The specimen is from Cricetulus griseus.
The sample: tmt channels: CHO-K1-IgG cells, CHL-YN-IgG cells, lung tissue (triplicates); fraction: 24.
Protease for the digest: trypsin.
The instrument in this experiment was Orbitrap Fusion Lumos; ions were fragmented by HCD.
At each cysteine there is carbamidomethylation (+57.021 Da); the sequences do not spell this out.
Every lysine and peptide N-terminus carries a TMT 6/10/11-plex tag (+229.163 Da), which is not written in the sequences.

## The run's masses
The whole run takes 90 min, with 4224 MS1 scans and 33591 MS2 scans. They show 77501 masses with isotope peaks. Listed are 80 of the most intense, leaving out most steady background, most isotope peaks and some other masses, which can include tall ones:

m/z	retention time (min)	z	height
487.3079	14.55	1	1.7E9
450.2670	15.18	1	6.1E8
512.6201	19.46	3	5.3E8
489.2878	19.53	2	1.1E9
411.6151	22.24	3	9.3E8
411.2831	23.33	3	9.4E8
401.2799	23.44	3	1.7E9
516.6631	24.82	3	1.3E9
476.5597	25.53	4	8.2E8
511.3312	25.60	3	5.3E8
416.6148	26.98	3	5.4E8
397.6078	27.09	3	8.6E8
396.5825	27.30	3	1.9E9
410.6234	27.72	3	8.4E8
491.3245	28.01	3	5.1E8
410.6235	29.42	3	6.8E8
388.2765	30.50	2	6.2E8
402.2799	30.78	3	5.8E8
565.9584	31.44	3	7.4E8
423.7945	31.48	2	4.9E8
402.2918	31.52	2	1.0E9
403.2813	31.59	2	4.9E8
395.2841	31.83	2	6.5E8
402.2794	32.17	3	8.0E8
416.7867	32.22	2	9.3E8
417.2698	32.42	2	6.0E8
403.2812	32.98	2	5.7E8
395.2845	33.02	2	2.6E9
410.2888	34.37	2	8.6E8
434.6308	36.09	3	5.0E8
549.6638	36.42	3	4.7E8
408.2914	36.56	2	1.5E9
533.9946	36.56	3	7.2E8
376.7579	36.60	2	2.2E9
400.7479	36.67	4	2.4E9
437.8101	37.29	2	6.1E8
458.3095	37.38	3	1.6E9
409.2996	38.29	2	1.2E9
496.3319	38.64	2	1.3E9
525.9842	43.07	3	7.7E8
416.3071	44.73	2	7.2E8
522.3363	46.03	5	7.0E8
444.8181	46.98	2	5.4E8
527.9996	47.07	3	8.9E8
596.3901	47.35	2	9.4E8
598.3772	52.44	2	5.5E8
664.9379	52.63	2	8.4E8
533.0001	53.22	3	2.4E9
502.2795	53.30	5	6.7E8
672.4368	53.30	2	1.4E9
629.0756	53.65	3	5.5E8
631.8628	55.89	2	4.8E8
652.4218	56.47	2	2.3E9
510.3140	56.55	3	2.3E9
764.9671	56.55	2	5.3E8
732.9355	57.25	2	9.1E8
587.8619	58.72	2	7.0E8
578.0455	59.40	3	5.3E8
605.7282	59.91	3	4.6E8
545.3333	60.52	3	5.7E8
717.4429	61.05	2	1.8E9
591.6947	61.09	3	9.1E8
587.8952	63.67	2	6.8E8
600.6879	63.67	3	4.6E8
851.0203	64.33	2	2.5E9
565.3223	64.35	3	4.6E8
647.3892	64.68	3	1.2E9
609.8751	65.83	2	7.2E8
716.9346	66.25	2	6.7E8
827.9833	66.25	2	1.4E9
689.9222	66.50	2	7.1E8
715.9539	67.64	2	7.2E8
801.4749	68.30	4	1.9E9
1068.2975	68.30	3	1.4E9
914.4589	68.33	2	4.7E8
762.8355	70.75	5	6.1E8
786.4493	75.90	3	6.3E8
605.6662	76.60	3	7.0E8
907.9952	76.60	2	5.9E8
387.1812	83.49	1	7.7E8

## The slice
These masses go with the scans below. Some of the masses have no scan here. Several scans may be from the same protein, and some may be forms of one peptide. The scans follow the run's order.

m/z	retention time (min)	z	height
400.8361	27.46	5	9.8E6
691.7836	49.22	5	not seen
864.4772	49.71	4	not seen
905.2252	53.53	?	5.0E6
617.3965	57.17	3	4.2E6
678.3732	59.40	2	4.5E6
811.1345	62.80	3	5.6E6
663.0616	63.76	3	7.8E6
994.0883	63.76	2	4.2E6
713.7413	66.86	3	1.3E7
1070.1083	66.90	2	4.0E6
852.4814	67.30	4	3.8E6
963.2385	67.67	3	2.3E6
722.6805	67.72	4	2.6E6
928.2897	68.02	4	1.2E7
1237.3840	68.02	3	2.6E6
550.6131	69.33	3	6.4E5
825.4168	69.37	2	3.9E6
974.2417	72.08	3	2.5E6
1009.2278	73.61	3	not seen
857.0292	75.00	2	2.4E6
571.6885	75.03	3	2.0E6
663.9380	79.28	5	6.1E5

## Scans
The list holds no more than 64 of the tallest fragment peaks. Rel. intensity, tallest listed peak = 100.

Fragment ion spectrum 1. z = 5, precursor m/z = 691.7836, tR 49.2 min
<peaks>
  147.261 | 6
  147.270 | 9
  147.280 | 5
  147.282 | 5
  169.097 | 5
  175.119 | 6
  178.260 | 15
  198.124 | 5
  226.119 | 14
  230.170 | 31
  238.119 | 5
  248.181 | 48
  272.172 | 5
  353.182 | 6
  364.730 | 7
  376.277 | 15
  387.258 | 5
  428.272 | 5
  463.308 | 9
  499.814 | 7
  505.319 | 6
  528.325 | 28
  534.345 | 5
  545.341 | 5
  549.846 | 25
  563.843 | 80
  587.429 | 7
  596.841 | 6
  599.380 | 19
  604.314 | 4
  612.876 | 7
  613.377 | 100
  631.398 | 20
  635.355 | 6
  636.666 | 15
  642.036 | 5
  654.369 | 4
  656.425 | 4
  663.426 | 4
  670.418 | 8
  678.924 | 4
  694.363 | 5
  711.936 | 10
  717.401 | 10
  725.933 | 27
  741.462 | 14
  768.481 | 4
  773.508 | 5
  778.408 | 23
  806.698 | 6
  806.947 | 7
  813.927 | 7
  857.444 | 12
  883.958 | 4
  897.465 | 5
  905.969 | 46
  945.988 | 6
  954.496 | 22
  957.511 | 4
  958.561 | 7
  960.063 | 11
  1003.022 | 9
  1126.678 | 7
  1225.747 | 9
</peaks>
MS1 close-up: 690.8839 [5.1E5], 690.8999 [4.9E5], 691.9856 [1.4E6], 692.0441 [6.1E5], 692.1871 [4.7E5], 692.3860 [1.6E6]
Assigned peaks:
175.119	y1
272.172	y2
428.272	y3
654.369	y5
957.511	y8
694.363	y12(2+)
778.408	y14(2+)
813.927	y15(2+)
857.444	y16(2+)
905.969	y17(2+)
604.314	y17(3+)
954.496	y18(2+)
636.666	y18(3+)
1003.022	y19(2+)
587.429	b1
773.508	b2
387.258	b2(2+)
499.814	b4(2+)
528.325	b5(2+)
1126.678	b6
563.843	b6(2+)
1225.747	b7
613.377	b7(2+)
725.933	b9(2+)
945.988	y18-NH3(2+)
169.097	AP internal
198.124	PQ-CO internal
226.119	PQ internal
353.182	PPSA internal
230.170	whole tag
Proposed sequence: KWPQGAVPQPPPSAPATTEVTTTPERPR (0.99)
Source protein: Multifunctional protein CAD (I79_002575, G3GXT2)

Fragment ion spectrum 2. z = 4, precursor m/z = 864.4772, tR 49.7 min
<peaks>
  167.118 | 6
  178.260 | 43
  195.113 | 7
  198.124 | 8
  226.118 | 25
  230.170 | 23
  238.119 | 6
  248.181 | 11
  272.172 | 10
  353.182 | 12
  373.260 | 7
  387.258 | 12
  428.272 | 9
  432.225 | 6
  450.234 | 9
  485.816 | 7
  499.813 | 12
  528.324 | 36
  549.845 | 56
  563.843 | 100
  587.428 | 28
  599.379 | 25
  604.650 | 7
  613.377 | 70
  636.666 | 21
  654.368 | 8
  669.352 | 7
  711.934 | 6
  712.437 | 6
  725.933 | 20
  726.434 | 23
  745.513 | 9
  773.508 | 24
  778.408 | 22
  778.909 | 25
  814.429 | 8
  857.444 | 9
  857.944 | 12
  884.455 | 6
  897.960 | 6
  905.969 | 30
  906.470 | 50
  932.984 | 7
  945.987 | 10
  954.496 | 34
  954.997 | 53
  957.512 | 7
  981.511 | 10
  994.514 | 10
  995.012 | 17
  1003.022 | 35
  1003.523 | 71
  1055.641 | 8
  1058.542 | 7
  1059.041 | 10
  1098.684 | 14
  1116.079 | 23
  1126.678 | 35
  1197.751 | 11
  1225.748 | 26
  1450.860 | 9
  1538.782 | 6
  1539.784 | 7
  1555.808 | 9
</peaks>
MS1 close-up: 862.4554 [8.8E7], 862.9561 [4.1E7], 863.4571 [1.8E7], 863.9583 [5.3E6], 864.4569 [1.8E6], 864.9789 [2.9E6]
Same neutral mass as scan 1, in a different charge state and at about the same time. The peaks in common include that scan's y5, y8, y14(2+), y16(2+), y17(2+), y18(2+), y18(3+) and y19(2+).
Assigned peaks:
272.172	y2
428.272	y3
654.368	y5
957.512	y8
1555.808	y14
778.408	y14(2+)
857.444	y16(2+)
905.969	y17(2+)
954.496	y18(2+)
636.666	y18(3+)
1003.022	y19(2+)
587.428	b1
773.508	b2
387.258	b2(2+)
499.813	b4(2+)
1055.641	b5
528.324	b5(2+)
1126.678	b6
563.843	b6(2+)
1225.748	b7
613.377	b7(2+)
1450.860	b9
725.933	b9(2+)
1538.782	y14-NH3
945.987	y18-NH3(2+)
994.514	y19-NH3(2+)
1058.542	y20-NH3(2+)
745.513	a2
1098.684	a6
1197.751	a7
167.118	PP-CO internal
195.113	PP internal
198.124	PQ-CO internal
226.118	PQ internal
353.182	PPSA internal
450.234	PPPSA internal
230.170	whole tag
726.434	b9(2+) iso1
778.909	y14(2+) iso1
857.944	y16(2+) iso1
906.470	y17(2+) iso1
954.997	y18(2+) iso1
995.012	y19-NH3(2+) iso1
1003.523	y19(2+) iso1
1059.041	y20-NH3(2+) iso1
1539.784	y14-NH3 iso1
Proposed sequence: KWPQGAVPQPPPSAPATTEVTTTPERPR (0.99)
Source protein: Multifunctional protein CAD (I79_002575, G3GXT2)

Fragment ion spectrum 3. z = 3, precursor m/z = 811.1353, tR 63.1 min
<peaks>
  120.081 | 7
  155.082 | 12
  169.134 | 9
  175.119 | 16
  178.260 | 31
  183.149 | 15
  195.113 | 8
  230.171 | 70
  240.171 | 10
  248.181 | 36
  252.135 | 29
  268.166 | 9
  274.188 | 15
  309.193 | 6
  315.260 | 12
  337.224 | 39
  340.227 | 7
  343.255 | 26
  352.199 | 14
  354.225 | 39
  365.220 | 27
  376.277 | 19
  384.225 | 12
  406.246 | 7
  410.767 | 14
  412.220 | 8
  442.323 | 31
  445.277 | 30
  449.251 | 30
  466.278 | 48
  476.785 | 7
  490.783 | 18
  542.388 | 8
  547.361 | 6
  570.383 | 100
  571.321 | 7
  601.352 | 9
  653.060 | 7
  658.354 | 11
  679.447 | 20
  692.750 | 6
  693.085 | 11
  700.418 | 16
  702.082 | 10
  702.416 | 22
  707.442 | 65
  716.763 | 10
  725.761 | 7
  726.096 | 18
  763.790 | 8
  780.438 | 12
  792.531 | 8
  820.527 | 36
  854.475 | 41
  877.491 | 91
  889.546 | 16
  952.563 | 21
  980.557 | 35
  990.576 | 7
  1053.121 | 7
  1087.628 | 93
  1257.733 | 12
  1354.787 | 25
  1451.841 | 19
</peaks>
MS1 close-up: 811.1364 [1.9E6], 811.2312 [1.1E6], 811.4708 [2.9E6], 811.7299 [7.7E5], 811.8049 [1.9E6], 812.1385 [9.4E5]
Assigned peaks:
175.119	y1
466.278	y4
780.438	y8
877.491	y9
990.576	y10
1087.628	y11
1257.733	y13
1354.787	y14
1451.841	y15
343.255	b1
442.323	b2
570.383	b3
707.442	b4
354.225	b4(2+)
820.527	b5
410.767	b5(2+)
980.557	b6
490.783	b6(2+)
352.199	y3-NH3
449.251	y4-NH3
854.475	y17-NH3(2+)
315.260	a1
542.388	a3
679.447	a4
792.531	a5
952.563	a6
155.082	PG internal
195.113	PP internal
252.135	PPG internal
268.166	PGL internal
365.220	PPGL internal
412.220	PGSGL internal
230.171	whole tag
Proposed sequence: LVQHLCPPGLPIPGSGLPPPR (0.99)
Source protein: Multifunctional protein CAD (I79_002575, G3GXT2)

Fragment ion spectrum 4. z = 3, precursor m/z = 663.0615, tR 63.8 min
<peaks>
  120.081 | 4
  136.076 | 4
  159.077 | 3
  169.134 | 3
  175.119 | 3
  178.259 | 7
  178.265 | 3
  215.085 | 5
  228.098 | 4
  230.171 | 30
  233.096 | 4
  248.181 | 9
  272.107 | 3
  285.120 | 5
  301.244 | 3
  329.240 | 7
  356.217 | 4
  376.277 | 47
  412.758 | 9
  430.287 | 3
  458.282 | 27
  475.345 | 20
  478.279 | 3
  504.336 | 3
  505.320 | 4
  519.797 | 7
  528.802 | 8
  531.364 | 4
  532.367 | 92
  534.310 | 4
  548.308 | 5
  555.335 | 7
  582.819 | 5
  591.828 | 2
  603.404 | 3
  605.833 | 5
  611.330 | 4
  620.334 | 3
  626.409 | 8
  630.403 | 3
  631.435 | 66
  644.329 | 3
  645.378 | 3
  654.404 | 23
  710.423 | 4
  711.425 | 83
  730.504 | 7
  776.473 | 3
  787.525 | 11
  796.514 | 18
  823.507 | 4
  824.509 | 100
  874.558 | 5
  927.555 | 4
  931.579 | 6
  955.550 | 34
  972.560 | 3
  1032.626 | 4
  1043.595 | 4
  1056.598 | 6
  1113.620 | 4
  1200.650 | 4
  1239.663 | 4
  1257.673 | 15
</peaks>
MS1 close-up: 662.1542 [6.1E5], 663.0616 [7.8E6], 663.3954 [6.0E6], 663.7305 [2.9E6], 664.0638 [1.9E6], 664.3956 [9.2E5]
Assigned peaks:
376.277	y1
475.345	y2
532.367	y3
631.435	y4
730.504	y5
787.525	y6
874.558	y7
931.579	y8
1032.626	y9
329.240	b1
458.282	b2
555.335	b3
654.404	b4
711.425	b5
824.509	b6
955.550	b7
1056.598	b8
1113.620	b9
1200.650	b10
1257.673	b11
1239.663	b11-H2O
301.244	a1
430.287	a2
626.409	a4
796.514	a6
927.555	a7
159.077	TG internal
215.085	MT-H2O internal
233.096	MT internal
230.171	whole tag
Proposed sequence: VEPVGLMTGSGVVGVK (0.99)
Source protein: Multifunctional protein CAD (I79_002575, G3GXT2)
Probable second peptide in the scan: SVITLDGGALVQVQK [z=3] - y2 504.336, y3 603.404, b4 630.403, b8 972.560, b9 1043.595

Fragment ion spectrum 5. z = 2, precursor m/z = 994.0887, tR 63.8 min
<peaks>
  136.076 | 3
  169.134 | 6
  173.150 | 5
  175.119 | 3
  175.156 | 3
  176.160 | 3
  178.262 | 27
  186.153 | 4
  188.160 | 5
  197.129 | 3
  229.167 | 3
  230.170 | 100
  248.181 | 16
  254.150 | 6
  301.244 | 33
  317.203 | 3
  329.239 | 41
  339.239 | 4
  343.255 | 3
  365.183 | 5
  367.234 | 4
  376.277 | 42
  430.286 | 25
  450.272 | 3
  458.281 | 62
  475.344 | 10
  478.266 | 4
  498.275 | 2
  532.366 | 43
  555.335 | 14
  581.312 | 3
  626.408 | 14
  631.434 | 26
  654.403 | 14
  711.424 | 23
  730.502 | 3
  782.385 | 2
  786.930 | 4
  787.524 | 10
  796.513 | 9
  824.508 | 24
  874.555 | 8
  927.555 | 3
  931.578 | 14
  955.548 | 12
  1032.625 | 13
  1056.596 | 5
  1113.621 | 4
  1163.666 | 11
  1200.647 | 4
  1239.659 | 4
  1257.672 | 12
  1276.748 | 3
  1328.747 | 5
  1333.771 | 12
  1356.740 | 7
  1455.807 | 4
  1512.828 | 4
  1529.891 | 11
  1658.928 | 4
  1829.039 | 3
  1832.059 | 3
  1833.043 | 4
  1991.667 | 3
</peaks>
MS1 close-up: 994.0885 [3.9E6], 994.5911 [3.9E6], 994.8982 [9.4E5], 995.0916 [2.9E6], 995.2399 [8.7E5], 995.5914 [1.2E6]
The same neutral mass as scan 4, in a different charge state and at about the same time. Shared peaks include scan 4's y2, y3, y4, y5, y6, y7, y8 and y9.
Assigned peaks:
376.277	y1
475.344	y2
532.366	y3
631.434	y4
730.502	y5
787.524	y6
874.555	y7
931.578	y8
1032.625	y9
1163.666	y10
1276.748	y11
1333.771	y12
1529.891	y14
1658.928	y15
329.239	b1
458.281	b2
555.335	b3
654.403	b4
711.424	b5
824.508	b6
955.548	b7
1056.596	b8
1113.621	b9
1200.647	b10
1257.672	b11
1356.740	b12
1455.807	b13
1512.828	b14
1239.659	b11-H2O
301.244	a1
430.286	a2
626.408	a4
796.513	a6
927.555	a7
1328.747	a12
169.134	PV-CO internal
197.129	PV internal
254.150	PVG internal
367.234	PVGL internal
498.275	PVGLM internal
230.170	whole tag
Proposed sequence: VEPVGLMTGSGVVGVK (0.99)
Source protein: Multifunctional protein CAD (I79_002575, G3GXT2)

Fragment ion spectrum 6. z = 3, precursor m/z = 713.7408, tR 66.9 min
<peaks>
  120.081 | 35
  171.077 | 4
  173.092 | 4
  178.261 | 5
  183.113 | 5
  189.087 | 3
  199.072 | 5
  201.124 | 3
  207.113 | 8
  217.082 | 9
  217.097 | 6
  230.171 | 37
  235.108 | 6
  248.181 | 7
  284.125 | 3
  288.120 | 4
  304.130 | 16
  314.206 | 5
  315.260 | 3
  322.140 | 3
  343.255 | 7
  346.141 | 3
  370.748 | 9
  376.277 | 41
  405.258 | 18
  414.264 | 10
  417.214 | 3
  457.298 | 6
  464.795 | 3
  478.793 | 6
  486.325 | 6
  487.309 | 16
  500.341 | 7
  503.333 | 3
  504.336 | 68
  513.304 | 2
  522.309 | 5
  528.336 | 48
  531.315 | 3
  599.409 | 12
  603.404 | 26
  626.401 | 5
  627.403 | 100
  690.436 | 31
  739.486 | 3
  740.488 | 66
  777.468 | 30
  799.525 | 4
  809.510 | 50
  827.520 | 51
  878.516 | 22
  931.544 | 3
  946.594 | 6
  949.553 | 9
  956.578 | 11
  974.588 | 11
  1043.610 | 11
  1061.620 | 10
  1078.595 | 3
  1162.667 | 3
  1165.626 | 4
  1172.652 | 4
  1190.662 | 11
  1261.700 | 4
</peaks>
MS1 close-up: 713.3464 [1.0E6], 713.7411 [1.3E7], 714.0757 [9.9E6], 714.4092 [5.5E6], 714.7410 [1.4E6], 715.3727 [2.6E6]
Assigned peaks:
376.277	y1
504.336	y2
603.404	y3
690.436	y4
777.468	y5
878.516	y6
949.553	y7
1078.595	y8
1165.626	y9
343.255	b1
457.298	b3
528.336	b4
627.403	b5
740.488	b6
827.520	b7
974.588	b8
1061.620	b9
1190.662	b10
1261.700	b11
486.325	y2-H2O
487.309	y2-NH3
931.544	y7-H2O
809.510	b7-H2O
956.578	b8-H2O
1043.610	b9-H2O
1172.652	b10-H2O
315.260	a1
500.341	a4
599.409	a5
799.525	a7
946.594	a8
1162.667	a10
171.077	TS-H2O internal
173.092	AT internal
183.113	LS-H2O internal
189.087	TS internal
199.072	SE-H2O internal
201.124	LS internal
207.113	SF-CO internal
217.082	SE internal
217.097	SF-H2O internal
235.108	SF internal
288.120	SEA internal
304.130	SFS-H2O internal
322.140	SFS internal
120.081	imm F
230.171	whole tag
Proposed sequence: LGGAVLSFSEATSSVQK (0.99)
Source protein: Multifunctional protein CAD (I79_002575, G3GXT2)

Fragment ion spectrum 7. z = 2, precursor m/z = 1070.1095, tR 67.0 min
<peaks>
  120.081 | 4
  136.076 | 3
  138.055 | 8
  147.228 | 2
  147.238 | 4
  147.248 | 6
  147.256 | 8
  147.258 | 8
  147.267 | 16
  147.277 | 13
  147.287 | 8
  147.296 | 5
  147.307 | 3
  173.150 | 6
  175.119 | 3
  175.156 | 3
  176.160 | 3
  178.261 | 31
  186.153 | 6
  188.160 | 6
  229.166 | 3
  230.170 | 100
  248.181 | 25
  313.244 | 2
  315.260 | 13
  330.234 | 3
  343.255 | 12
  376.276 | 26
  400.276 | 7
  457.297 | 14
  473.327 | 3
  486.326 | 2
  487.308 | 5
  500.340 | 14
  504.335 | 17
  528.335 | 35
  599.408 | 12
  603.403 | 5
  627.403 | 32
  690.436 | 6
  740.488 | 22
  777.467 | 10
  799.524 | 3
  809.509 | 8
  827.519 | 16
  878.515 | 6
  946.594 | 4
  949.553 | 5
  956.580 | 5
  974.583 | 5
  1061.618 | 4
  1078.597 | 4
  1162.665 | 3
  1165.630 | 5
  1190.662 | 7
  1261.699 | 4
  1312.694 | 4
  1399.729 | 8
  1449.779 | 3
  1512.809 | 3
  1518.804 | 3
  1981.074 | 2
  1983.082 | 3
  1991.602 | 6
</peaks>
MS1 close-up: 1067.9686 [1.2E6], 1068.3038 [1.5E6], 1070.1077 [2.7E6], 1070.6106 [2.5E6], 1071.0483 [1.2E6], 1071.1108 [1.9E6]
Same neutral mass as scan 6, in a different charge state and at about the same time. Shared peaks include scan 6's y2, y3, y4, y5, y6, y7, y8 and y9.
Assigned peaks:
376.276	y1
504.335	y2
603.403	y3
690.436	y4
777.467	y5
878.515	y6
949.553	y7
1078.597	y8
1165.630	y9
1312.694	y10
1399.729	y11
1512.809	y12
343.255	b1
400.276	b2
457.297	b3
528.335	b4
627.403	b5
740.488	b6
827.519	b7
974.583	b8
1061.618	b9
1190.662	b10
1261.699	b11
1449.779	b13
486.326	y2-H2O
487.308	y2-NH3
809.509	b7-H2O
956.580	b8-H2O
1518.804	b14-H2O
315.260	a1
500.340	a4
599.408	a5
799.524	a7
946.594	a8
1162.665	a10
120.081	imm F
230.170	whole tag
Proposed sequence: LGGAVLSFSEATSSVQK (0.99)
Source protein: Multifunctional protein CAD (I79_002575, G3GXT2)

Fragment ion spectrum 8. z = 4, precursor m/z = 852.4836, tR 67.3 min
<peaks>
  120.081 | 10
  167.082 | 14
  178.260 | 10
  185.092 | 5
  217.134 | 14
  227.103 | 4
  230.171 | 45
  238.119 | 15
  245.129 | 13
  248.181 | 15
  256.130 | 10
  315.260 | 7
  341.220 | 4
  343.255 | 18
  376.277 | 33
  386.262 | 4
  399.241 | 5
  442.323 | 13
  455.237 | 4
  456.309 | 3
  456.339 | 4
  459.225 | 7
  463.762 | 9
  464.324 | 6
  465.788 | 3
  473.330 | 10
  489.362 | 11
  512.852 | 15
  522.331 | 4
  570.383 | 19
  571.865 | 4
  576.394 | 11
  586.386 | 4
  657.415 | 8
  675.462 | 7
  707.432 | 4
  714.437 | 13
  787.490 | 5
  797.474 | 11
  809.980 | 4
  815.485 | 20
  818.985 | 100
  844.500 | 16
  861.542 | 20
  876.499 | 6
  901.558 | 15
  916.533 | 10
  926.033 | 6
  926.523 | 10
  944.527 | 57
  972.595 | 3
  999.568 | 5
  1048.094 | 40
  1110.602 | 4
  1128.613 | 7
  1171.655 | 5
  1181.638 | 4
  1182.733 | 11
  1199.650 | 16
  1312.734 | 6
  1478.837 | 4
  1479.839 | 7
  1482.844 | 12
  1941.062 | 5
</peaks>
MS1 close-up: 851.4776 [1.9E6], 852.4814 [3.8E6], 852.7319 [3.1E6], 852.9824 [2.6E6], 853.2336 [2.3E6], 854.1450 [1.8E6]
Assigned peaks:
376.277	y1
489.362	y2
576.394	y3
675.462	y4
901.558	y6
972.595	y7
1182.733	y9
818.985	y13(2+)
876.499	y14(2+)
926.033	y15(2+)
999.568	y16(2+)
1048.094	y17(2+)
343.255	b1
442.323	b2
570.383	b3
657.415	b4
714.437	b5
815.485	b6
944.527	b7
1128.613	b9
1199.650	b10
1312.734	b11
809.980	y13-H2O(2+)
797.474	b6-H2O
926.523	b7-H2O
1110.602	b9-H2O
1181.638	b10-H2O
315.260	a1
787.490	a6
916.533	a7
1171.655	a10
167.082	PS-H2O internal
185.092	PS internal
217.134	PF-CO internal
227.103	EP internal
238.119	PSA-H2O internal
245.129	PF internal
256.130	PSA internal
455.237	PNSR internal
459.225	PFVD internal
120.081	imm F
230.171	whole tag
Proposed sequence: LVQSGTEPSALPFVDPNSRPLAPEVSIK (0.99)
Source protein: Multifunctional protein CAD (I79_002575, G3GXT2)

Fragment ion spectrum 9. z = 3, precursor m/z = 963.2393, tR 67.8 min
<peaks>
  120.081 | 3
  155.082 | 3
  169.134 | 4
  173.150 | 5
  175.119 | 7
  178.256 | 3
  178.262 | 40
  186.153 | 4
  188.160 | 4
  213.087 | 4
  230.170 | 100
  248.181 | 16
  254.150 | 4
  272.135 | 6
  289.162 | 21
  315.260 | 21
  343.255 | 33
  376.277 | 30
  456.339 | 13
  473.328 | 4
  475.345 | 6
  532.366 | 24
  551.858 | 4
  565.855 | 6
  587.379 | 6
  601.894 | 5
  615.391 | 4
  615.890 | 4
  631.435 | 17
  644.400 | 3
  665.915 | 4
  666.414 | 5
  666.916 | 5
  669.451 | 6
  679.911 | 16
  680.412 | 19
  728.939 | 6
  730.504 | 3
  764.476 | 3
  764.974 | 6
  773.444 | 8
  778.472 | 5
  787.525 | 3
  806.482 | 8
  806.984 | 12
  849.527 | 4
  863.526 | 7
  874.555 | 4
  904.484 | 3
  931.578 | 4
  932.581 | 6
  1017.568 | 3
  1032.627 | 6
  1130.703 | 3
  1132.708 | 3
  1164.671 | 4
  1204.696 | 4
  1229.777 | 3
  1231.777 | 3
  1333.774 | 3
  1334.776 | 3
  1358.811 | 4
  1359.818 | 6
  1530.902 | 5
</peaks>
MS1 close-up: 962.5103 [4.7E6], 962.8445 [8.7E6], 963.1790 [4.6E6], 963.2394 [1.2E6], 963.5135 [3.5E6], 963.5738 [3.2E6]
Against scan 5, this peptide measures about 900.53 Da heavier. Recurring here: scan 5's y3, y4, y5, y6, y7, y8, y9 and y12. Shifted by that mass: that scan's b1 to 1229.777 (b7 here), b2 to 1358.811 (b8 here).
Assigned peaks:
376.277	y1
475.345	y2
532.366	y3
631.435	y4
730.504	y5
787.525	y6
874.555	y7
931.578	y8
1032.627	y9
1333.774	y12
343.255	b1
456.339	b2
587.379	b3
644.400	b4
773.444	b5
1130.703	b6
565.855	b6(2+)
1229.777	b7
615.391	b7(2+)
1358.811	b8
679.911	b8(2+)
806.482	b11(2+)
315.260	a1
254.150	PVG internal
230.170	whole tag
615.890	b7(2+) iso1
680.412	b8(2+) iso1
806.984	b11(2+) iso1
1334.776	y12 iso1
1359.818	b8 iso1
Proposed sequence: IIMGEKVEPVGLMTGSGVVGVK (0.99)
Source protein: Multifunctional protein CAD (I79_002575, G3GXT2)

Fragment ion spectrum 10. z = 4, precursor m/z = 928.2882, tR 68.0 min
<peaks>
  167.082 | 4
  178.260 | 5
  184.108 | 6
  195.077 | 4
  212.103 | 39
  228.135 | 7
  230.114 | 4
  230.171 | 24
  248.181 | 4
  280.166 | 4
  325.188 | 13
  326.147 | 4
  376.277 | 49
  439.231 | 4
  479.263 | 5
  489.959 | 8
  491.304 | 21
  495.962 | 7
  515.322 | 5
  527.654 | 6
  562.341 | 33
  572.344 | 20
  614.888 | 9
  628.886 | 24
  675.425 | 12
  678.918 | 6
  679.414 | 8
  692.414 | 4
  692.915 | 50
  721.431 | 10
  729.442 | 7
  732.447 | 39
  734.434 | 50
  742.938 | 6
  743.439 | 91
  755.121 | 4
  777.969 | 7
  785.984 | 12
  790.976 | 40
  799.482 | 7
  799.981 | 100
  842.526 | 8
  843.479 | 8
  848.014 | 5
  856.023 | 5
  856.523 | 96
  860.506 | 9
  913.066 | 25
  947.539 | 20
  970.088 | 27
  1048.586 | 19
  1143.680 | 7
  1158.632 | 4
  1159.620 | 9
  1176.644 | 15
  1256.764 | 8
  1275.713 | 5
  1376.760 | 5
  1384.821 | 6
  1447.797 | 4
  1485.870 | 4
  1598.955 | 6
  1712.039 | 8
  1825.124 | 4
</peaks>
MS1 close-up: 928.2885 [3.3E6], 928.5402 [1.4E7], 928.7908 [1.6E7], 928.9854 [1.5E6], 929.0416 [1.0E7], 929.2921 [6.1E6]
Assigned peaks:
376.277	y1
491.304	y2
562.341	y3
675.425	y4
732.447	y5
860.506	y6
947.539	y7
1048.586	y8
1176.644	y9
1275.713	y10
1376.760	y11
1447.797	y12
515.322	b5(2+)
1143.680	b6
572.344	b6(2+)
1256.764	b7
628.886	b7(2+)
1384.821	b8
692.915	b8(2+)
1485.870	b9
743.439	b9(2+)
1598.955	b10
799.981	b10(2+)
1712.039	b11
856.523	b11(2+)
1825.124	b12
913.066	b12(2+)
970.088	b13(2+)
843.479	y6-NH3
1158.632	y9-H2O
1159.620	y9-NH3
734.434	b9-H2O(2+)
790.976	b10-H2O(2+)
848.014	b11-NH3(2+)
184.108	NP-CO internal
212.103	NP internal
228.135	NI internal
230.114	QT internal
325.188	INP internal
326.147	NPN internal
439.231	INPN internal
230.171	whole tag
Proposed sequence: ALKEENIQTLLINPNIATVQTSQGLADK (0.99)
Source protein: Multifunctional protein CAD (I79_002575, G3GXT2)

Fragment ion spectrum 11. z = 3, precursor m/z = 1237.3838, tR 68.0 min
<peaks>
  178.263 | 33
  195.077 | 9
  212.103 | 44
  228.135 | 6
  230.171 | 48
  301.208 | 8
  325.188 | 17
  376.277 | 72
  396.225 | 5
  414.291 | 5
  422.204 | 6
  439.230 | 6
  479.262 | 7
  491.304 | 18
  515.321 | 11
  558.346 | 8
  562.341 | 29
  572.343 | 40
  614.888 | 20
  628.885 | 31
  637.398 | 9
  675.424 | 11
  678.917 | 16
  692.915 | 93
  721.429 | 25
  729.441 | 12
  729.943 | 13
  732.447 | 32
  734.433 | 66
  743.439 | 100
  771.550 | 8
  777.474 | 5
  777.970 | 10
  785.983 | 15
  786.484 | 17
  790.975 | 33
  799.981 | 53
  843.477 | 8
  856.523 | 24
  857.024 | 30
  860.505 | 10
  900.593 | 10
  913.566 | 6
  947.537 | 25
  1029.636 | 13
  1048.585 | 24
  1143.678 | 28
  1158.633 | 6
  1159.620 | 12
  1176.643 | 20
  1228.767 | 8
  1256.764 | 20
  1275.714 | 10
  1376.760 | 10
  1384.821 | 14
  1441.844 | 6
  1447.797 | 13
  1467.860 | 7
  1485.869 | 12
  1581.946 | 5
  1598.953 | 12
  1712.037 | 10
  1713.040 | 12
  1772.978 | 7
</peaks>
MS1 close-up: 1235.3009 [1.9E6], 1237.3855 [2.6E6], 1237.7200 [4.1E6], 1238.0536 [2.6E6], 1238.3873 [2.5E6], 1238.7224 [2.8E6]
Same neutral mass as scan 10, in a different charge state and at about the same time. Shared peaks include scan 10's y5, y6, y7, y8, y9, y10, y11 and y12.
Assigned peaks:
376.277	y1
491.304	y2
562.341	y3
675.424	y4
732.447	y5
860.505	y6
947.537	y7
1048.585	y8
1176.643	y9
1275.714	y10
1376.760	y11
1447.797	y12
301.208	b1
414.291	b2
771.550	b3
900.593	b4
1029.636	b5
515.321	b5(2+)
1143.678	b6
572.343	b6(2+)
1256.764	b7
628.885	b7(2+)
1384.821	b8
692.915	b8(2+)
1485.869	b9
743.439	b9(2+)
1598.953	b10
799.981	b10(2+)
1712.037	b11
856.523	b11(2+)
843.477	y6-NH3
1158.633	y9-H2O
1159.620	y9-NH3
1467.860	b9-H2O
734.433	b9-H2O(2+)
790.975	b10-H2O(2+)
1228.767	a7
212.103	NP internal
228.135	NI internal
325.188	INP internal
396.225	PNIA internal
439.230	INPN internal
230.171	whole tag
857.024	b11(2+) iso1
1713.040	b11 iso1
Proposed sequence: ALKEENIQTLLINPNIATVQTSQGLADK (0.99)
Source protein: Multifunctional protein CAD (I79_002575, G3GXT2)

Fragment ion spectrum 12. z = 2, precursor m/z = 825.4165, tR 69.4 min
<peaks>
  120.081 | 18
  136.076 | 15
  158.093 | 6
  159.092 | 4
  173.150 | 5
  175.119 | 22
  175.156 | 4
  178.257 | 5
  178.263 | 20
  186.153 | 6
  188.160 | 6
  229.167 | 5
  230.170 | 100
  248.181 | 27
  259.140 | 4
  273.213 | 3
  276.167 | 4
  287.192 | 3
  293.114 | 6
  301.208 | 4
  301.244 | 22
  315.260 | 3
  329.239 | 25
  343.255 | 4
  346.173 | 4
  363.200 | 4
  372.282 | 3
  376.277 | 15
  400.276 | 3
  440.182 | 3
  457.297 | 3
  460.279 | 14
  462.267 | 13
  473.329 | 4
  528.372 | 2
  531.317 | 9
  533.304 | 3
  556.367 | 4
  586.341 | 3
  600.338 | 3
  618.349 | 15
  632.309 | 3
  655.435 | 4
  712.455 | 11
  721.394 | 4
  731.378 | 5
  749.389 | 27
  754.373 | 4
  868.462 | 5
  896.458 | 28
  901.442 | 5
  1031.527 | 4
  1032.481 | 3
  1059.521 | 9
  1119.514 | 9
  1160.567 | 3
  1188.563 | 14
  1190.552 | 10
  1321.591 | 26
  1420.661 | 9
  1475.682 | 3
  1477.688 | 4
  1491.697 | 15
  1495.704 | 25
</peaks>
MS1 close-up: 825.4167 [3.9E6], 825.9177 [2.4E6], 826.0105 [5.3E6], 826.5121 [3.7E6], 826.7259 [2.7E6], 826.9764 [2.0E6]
Assigned peaks:
175.119	y1
276.167	y2
363.200	y3
462.267	y4
754.373	y6
901.442	y7
1032.481	y8
1119.514	y9
1190.552	y10
1321.591	y11
329.239	b1
460.279	b2
531.317	b3
618.349	b4
749.389	b5
896.458	b6
1059.521	b7
1188.563	b8
158.093	y1-NH3
259.140	y2-NH3
346.173	y3-NH3
600.338	b4-H2O
731.378	b5-H2O
301.244	a1
721.394	a5
868.462	a6
1031.527	a7
1160.567	a8
293.114	YE internal
440.182	FYE internal
120.081	imm F
136.076	imm Y
230.170	whole tag
Proposed sequence: VMASMFYEVSTR (0.99)
Source protein: Multifunctional protein CAD (I79_002575, G3GXT2)

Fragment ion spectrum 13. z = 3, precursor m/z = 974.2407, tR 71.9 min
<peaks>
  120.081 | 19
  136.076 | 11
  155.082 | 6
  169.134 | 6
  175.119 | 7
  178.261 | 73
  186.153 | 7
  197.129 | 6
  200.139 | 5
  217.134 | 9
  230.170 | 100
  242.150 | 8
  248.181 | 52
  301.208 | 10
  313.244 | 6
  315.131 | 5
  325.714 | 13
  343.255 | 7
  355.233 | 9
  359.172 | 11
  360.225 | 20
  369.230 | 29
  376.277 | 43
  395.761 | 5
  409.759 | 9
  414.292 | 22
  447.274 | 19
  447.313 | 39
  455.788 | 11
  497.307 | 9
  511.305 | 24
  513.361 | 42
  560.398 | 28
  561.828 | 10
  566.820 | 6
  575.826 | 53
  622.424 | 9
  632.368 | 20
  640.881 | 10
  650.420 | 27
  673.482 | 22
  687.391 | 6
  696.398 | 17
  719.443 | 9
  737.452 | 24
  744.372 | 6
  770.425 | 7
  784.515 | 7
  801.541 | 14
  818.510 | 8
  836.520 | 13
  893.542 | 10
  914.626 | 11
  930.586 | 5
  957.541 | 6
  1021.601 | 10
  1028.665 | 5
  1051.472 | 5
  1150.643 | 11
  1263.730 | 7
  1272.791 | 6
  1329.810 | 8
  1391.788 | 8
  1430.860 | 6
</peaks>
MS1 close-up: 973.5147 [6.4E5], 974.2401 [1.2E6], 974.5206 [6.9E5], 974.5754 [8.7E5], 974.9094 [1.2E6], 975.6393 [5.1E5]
Assigned peaks:
376.277	y1
447.313	y2
560.398	y3
673.482	y4
801.541	y5
914.626	y6
1028.665	y7
1272.791	y9
1329.810	y10
1430.860	y11
301.208	b1
414.292	b2
513.361	b3
650.420	b4
325.714	b4(2+)
737.452	b5
369.230	b5(2+)
836.520	b6
893.542	b7
447.274	b7(2+)
1021.601	b8
511.305	b8(2+)
1150.643	b9
575.826	b9(2+)
1263.730	b10
632.368	b10(2+)
1391.788	b11
696.398	b11(2+)
784.515	y5-NH3
719.443	b5-H2O
360.225	b5-H2O(2+)
818.510	b6-H2O
409.759	b6-H2O(2+)
566.820	b9-H2O(2+)
687.391	b11-H2O(2+)
622.424	a4
155.082	GP internal
242.150	LQ internal
315.131	GQE internal
355.233	LQL internal
359.172	PFN internal
120.081	imm F
230.170	whole tag
Proposed sequence: AIVHSVGQELQVTGPFNLQLIAK (0.99)
Source protein: Multifunctional protein CAD (I79_002575, G3GXT2)

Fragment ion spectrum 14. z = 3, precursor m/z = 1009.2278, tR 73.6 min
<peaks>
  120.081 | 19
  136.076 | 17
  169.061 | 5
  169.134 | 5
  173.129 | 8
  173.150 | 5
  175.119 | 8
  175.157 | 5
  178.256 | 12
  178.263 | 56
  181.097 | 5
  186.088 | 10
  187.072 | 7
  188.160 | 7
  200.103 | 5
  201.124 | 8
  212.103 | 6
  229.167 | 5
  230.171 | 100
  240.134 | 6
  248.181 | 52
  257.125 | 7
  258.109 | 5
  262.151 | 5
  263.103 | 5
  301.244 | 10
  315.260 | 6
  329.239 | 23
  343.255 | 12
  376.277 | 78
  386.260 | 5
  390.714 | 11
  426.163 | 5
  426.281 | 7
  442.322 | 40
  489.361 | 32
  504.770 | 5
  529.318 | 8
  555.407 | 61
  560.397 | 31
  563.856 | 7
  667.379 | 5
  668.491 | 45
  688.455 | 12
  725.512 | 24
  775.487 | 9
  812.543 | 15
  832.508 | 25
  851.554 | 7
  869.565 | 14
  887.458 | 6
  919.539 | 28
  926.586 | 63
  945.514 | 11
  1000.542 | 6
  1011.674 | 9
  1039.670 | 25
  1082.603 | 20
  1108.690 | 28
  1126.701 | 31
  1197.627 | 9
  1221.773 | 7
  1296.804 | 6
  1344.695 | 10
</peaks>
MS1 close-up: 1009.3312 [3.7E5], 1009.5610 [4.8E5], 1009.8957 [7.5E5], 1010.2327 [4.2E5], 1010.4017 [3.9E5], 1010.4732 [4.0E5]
Assigned peaks:
376.277	y1
489.361	y2
560.397	y3
688.455	y4
775.487	y5
832.508	y6
919.539	y7
1082.603	y8
1197.627	y9
1344.695	y10
329.239	b1
442.322	b2
555.407	b3
668.491	b4
725.512	b5
812.543	b6
869.565	b7
926.586	b8
1039.670	b9
1126.701	b10
1296.804	b12
851.554	b7-H2O
1108.690	b10-H2O
1221.773	b11-H2O
301.244	a1
1011.674	a9
169.061	GE-H2O internal
173.129	LS-CO internal
186.088	GQ internal
187.072	GE internal
200.103	QA internal
201.124	LS internal
257.125	GQA internal
258.109	AGE internal
263.103	FD internal
426.163	FDY internal
120.081	imm F
136.076	imm Y
230.171	whole tag
Proposed sequence: VLILGSGGLSIGQAGEFDYSGSQAIK (0.99)
Source protein: Multifunctional protein CAD (I79_002575, G3GXT2)

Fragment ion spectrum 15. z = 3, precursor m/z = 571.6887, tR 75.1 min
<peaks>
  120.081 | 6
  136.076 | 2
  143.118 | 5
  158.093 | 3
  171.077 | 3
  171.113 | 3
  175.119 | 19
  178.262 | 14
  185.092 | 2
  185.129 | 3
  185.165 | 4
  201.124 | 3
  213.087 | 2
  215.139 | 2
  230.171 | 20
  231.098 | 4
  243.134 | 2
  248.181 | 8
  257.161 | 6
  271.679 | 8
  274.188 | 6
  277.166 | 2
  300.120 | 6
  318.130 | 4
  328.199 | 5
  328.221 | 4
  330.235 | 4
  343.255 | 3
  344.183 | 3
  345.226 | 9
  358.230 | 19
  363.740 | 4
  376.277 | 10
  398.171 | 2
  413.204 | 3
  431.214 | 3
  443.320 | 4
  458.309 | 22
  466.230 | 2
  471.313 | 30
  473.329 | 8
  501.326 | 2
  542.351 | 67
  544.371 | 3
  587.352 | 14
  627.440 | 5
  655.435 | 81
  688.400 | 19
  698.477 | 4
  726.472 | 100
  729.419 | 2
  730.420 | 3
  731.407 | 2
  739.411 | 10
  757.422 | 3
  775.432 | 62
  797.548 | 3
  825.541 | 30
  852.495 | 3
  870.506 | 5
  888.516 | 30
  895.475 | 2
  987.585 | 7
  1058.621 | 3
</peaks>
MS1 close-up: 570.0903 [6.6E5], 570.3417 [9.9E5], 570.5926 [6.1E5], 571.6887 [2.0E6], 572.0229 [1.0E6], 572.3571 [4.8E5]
Assigned peaks:
175.119	y1
274.188	y2
345.226	y3
458.309	y4
587.352	y5
688.400	y6
775.432	y7
888.516	y8
987.585	y9
1058.621	y10
358.230	b1
471.313	b2
542.351	b3
655.435	b4
726.472	b5
825.541	b6
158.093	y1-NH3
257.161	y2-NH3
328.199	y3-NH3
757.422	y7-H2O
870.506	y8-H2O
330.235	a1
443.320	a2
627.440	a4
698.477	a5
797.548	a6
143.118	AV-CO internal
171.113	AV internal
185.129	IA internal
201.124	LS internal
213.087	TE-H2O internal
215.139	EL-CO internal
231.098	TE internal
243.134	EL internal
300.120	STE-H2O internal
318.130	STE internal
344.183	TEL internal
431.214	LSTE internal
230.171	whole tag
Proposed sequence: QIALAVLSTELAVR (0.99)
Source protein: Multifunctional protein CAD (I79_002575, G3GXT2)

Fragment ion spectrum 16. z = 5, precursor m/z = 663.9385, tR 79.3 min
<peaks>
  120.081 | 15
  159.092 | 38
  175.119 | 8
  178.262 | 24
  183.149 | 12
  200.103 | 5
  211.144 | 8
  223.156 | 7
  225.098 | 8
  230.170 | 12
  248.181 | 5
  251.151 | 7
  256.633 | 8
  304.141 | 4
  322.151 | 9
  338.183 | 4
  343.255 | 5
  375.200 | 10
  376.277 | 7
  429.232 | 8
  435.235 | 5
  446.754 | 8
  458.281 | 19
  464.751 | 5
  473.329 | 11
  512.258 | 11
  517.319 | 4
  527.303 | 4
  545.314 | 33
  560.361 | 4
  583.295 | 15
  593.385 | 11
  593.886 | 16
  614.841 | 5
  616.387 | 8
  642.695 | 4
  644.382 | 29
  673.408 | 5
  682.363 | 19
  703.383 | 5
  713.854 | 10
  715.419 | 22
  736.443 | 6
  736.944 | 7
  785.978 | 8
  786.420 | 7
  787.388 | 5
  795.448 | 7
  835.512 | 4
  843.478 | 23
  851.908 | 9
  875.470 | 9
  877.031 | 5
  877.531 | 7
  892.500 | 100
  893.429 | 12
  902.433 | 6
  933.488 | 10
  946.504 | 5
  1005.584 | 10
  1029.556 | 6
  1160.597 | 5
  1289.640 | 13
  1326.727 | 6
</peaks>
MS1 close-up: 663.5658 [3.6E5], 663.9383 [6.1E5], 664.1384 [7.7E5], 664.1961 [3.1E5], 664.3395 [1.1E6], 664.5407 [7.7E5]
Assigned peaks:
175.119	y1
375.200	y3
512.258	y4
256.633	y4(2+)
583.295	y5
682.363	y6
795.448	y7
892.500	y8
446.754	y8(2+)
1005.584	y9
1326.727	y12
343.255	b1
458.281	b2
545.314	b3
644.382	b4
715.419	b5
843.478	b6
1029.556	b7
1160.597	b8
1289.640	b9
713.854	b10(2+)
787.388	b11(2+)
851.908	b12(2+)
902.433	b13(2+)
875.470	y8-NH3
527.303	b3-H2O
893.429	b13-H2O(2+)
517.319	a3
616.387	a4
183.149	LP-CO internal
200.103	AQ internal
211.144	LP internal
223.156	HL-CO internal
225.098	SH internal
251.151	HL internal
304.141	PSH-H2O internal
322.151	PSH internal
338.183	SHL internal
435.235	PSHL internal
120.081	imm F
159.092	imm W
230.170	whole tag
Proposed sequence: LDSVAQWMEHFETWPSHLPIVAHAER (0.99)
Source protein: Multifunctional protein CAD (I79_002575, G3GXT2)

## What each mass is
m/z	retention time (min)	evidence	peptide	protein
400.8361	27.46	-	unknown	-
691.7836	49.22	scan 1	KWPQGAVPQPPPSAPATTEVTTTPERPR	Multifunctional protein CAD (G3GXT2)
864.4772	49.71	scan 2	KWPQGAVPQPPPSAPATTEVTTTPERPR	Multifunctional protein CAD (G3GXT2)
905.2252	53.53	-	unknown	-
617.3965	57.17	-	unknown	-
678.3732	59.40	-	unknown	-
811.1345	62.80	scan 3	LVQHLCPPGLPIPGSGLPPPR	Multifunctional protein CAD (G3GXT2)
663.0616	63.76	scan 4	VEPVGLMTGSGVVGVK	Multifunctional protein CAD (G3GXT2)
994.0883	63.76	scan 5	VEPVGLMTGSGVVGVK	Multifunctional protein CAD (G3GXT2)
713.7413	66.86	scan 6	LGGAVLSFSEATSSVQK	Multifunctional protein CAD (G3GXT2)
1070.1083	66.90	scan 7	LGGAVLSFSEATSSVQK	Multifunctional protein CAD (G3GXT2)
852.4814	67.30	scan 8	LVQSGTEPSALPFVDPNSRPLAPEVSIK	Multifunctional protein CAD (G3GXT2)
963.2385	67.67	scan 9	IIMGEKVEPVGLMTGSGVVGVK	Multifunctional protein CAD (G3GXT2)
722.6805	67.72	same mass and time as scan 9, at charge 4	IIMGEKVEPVGLMTGSGVVGVK	Multifunctional protein CAD (G3GXT2)
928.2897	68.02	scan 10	ALKEENIQTLLINPNIATVQTSQGLADK	Multifunctional protein CAD (G3GXT2)
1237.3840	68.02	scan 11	ALKEENIQTLLINPNIATVQTSQGLADK	Multifunctional protein CAD (G3GXT2)
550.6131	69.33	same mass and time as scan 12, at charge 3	VMASMFYEVSTR	Multifunctional protein CAD (G3GXT2)
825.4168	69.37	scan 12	VMASMFYEVSTR	Multifunctional protein CAD (G3GXT2)
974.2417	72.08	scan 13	AIVHSVGQELQVTGPFNLQLIAK	Multifunctional protein CAD (G3GXT2)
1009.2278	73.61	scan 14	VLILGSGGLSIGQAGEFDYSGSQAIK	Multifunctional protein CAD (G3GXT2)
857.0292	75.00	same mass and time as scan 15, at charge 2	QIALAVLSTELAVR	Multifunctional protein CAD (G3GXT2)
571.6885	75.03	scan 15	QIALAVLSTELAVR	Multifunctional protein CAD (G3GXT2)
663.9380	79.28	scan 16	LDSVAQWMEHFETWPSHLPIVAHAER	Multifunctional protein CAD (G3GXT2)

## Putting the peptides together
- Scans 1, 2, 3, 4, 5, 6, 7, 8, 9, 10, 11, 12, 13, 14, 15 and 16: 12 peptides of Multifunctional protein CAD (I79_002575, G3GXT2). These scans cover residues 138-165, 374-394, 396-449, 875-888, 1184-1206, 1241-1262, 1568-1593, 1811-1838, 1964-1975 and 1987-2003 of its 2225 residues.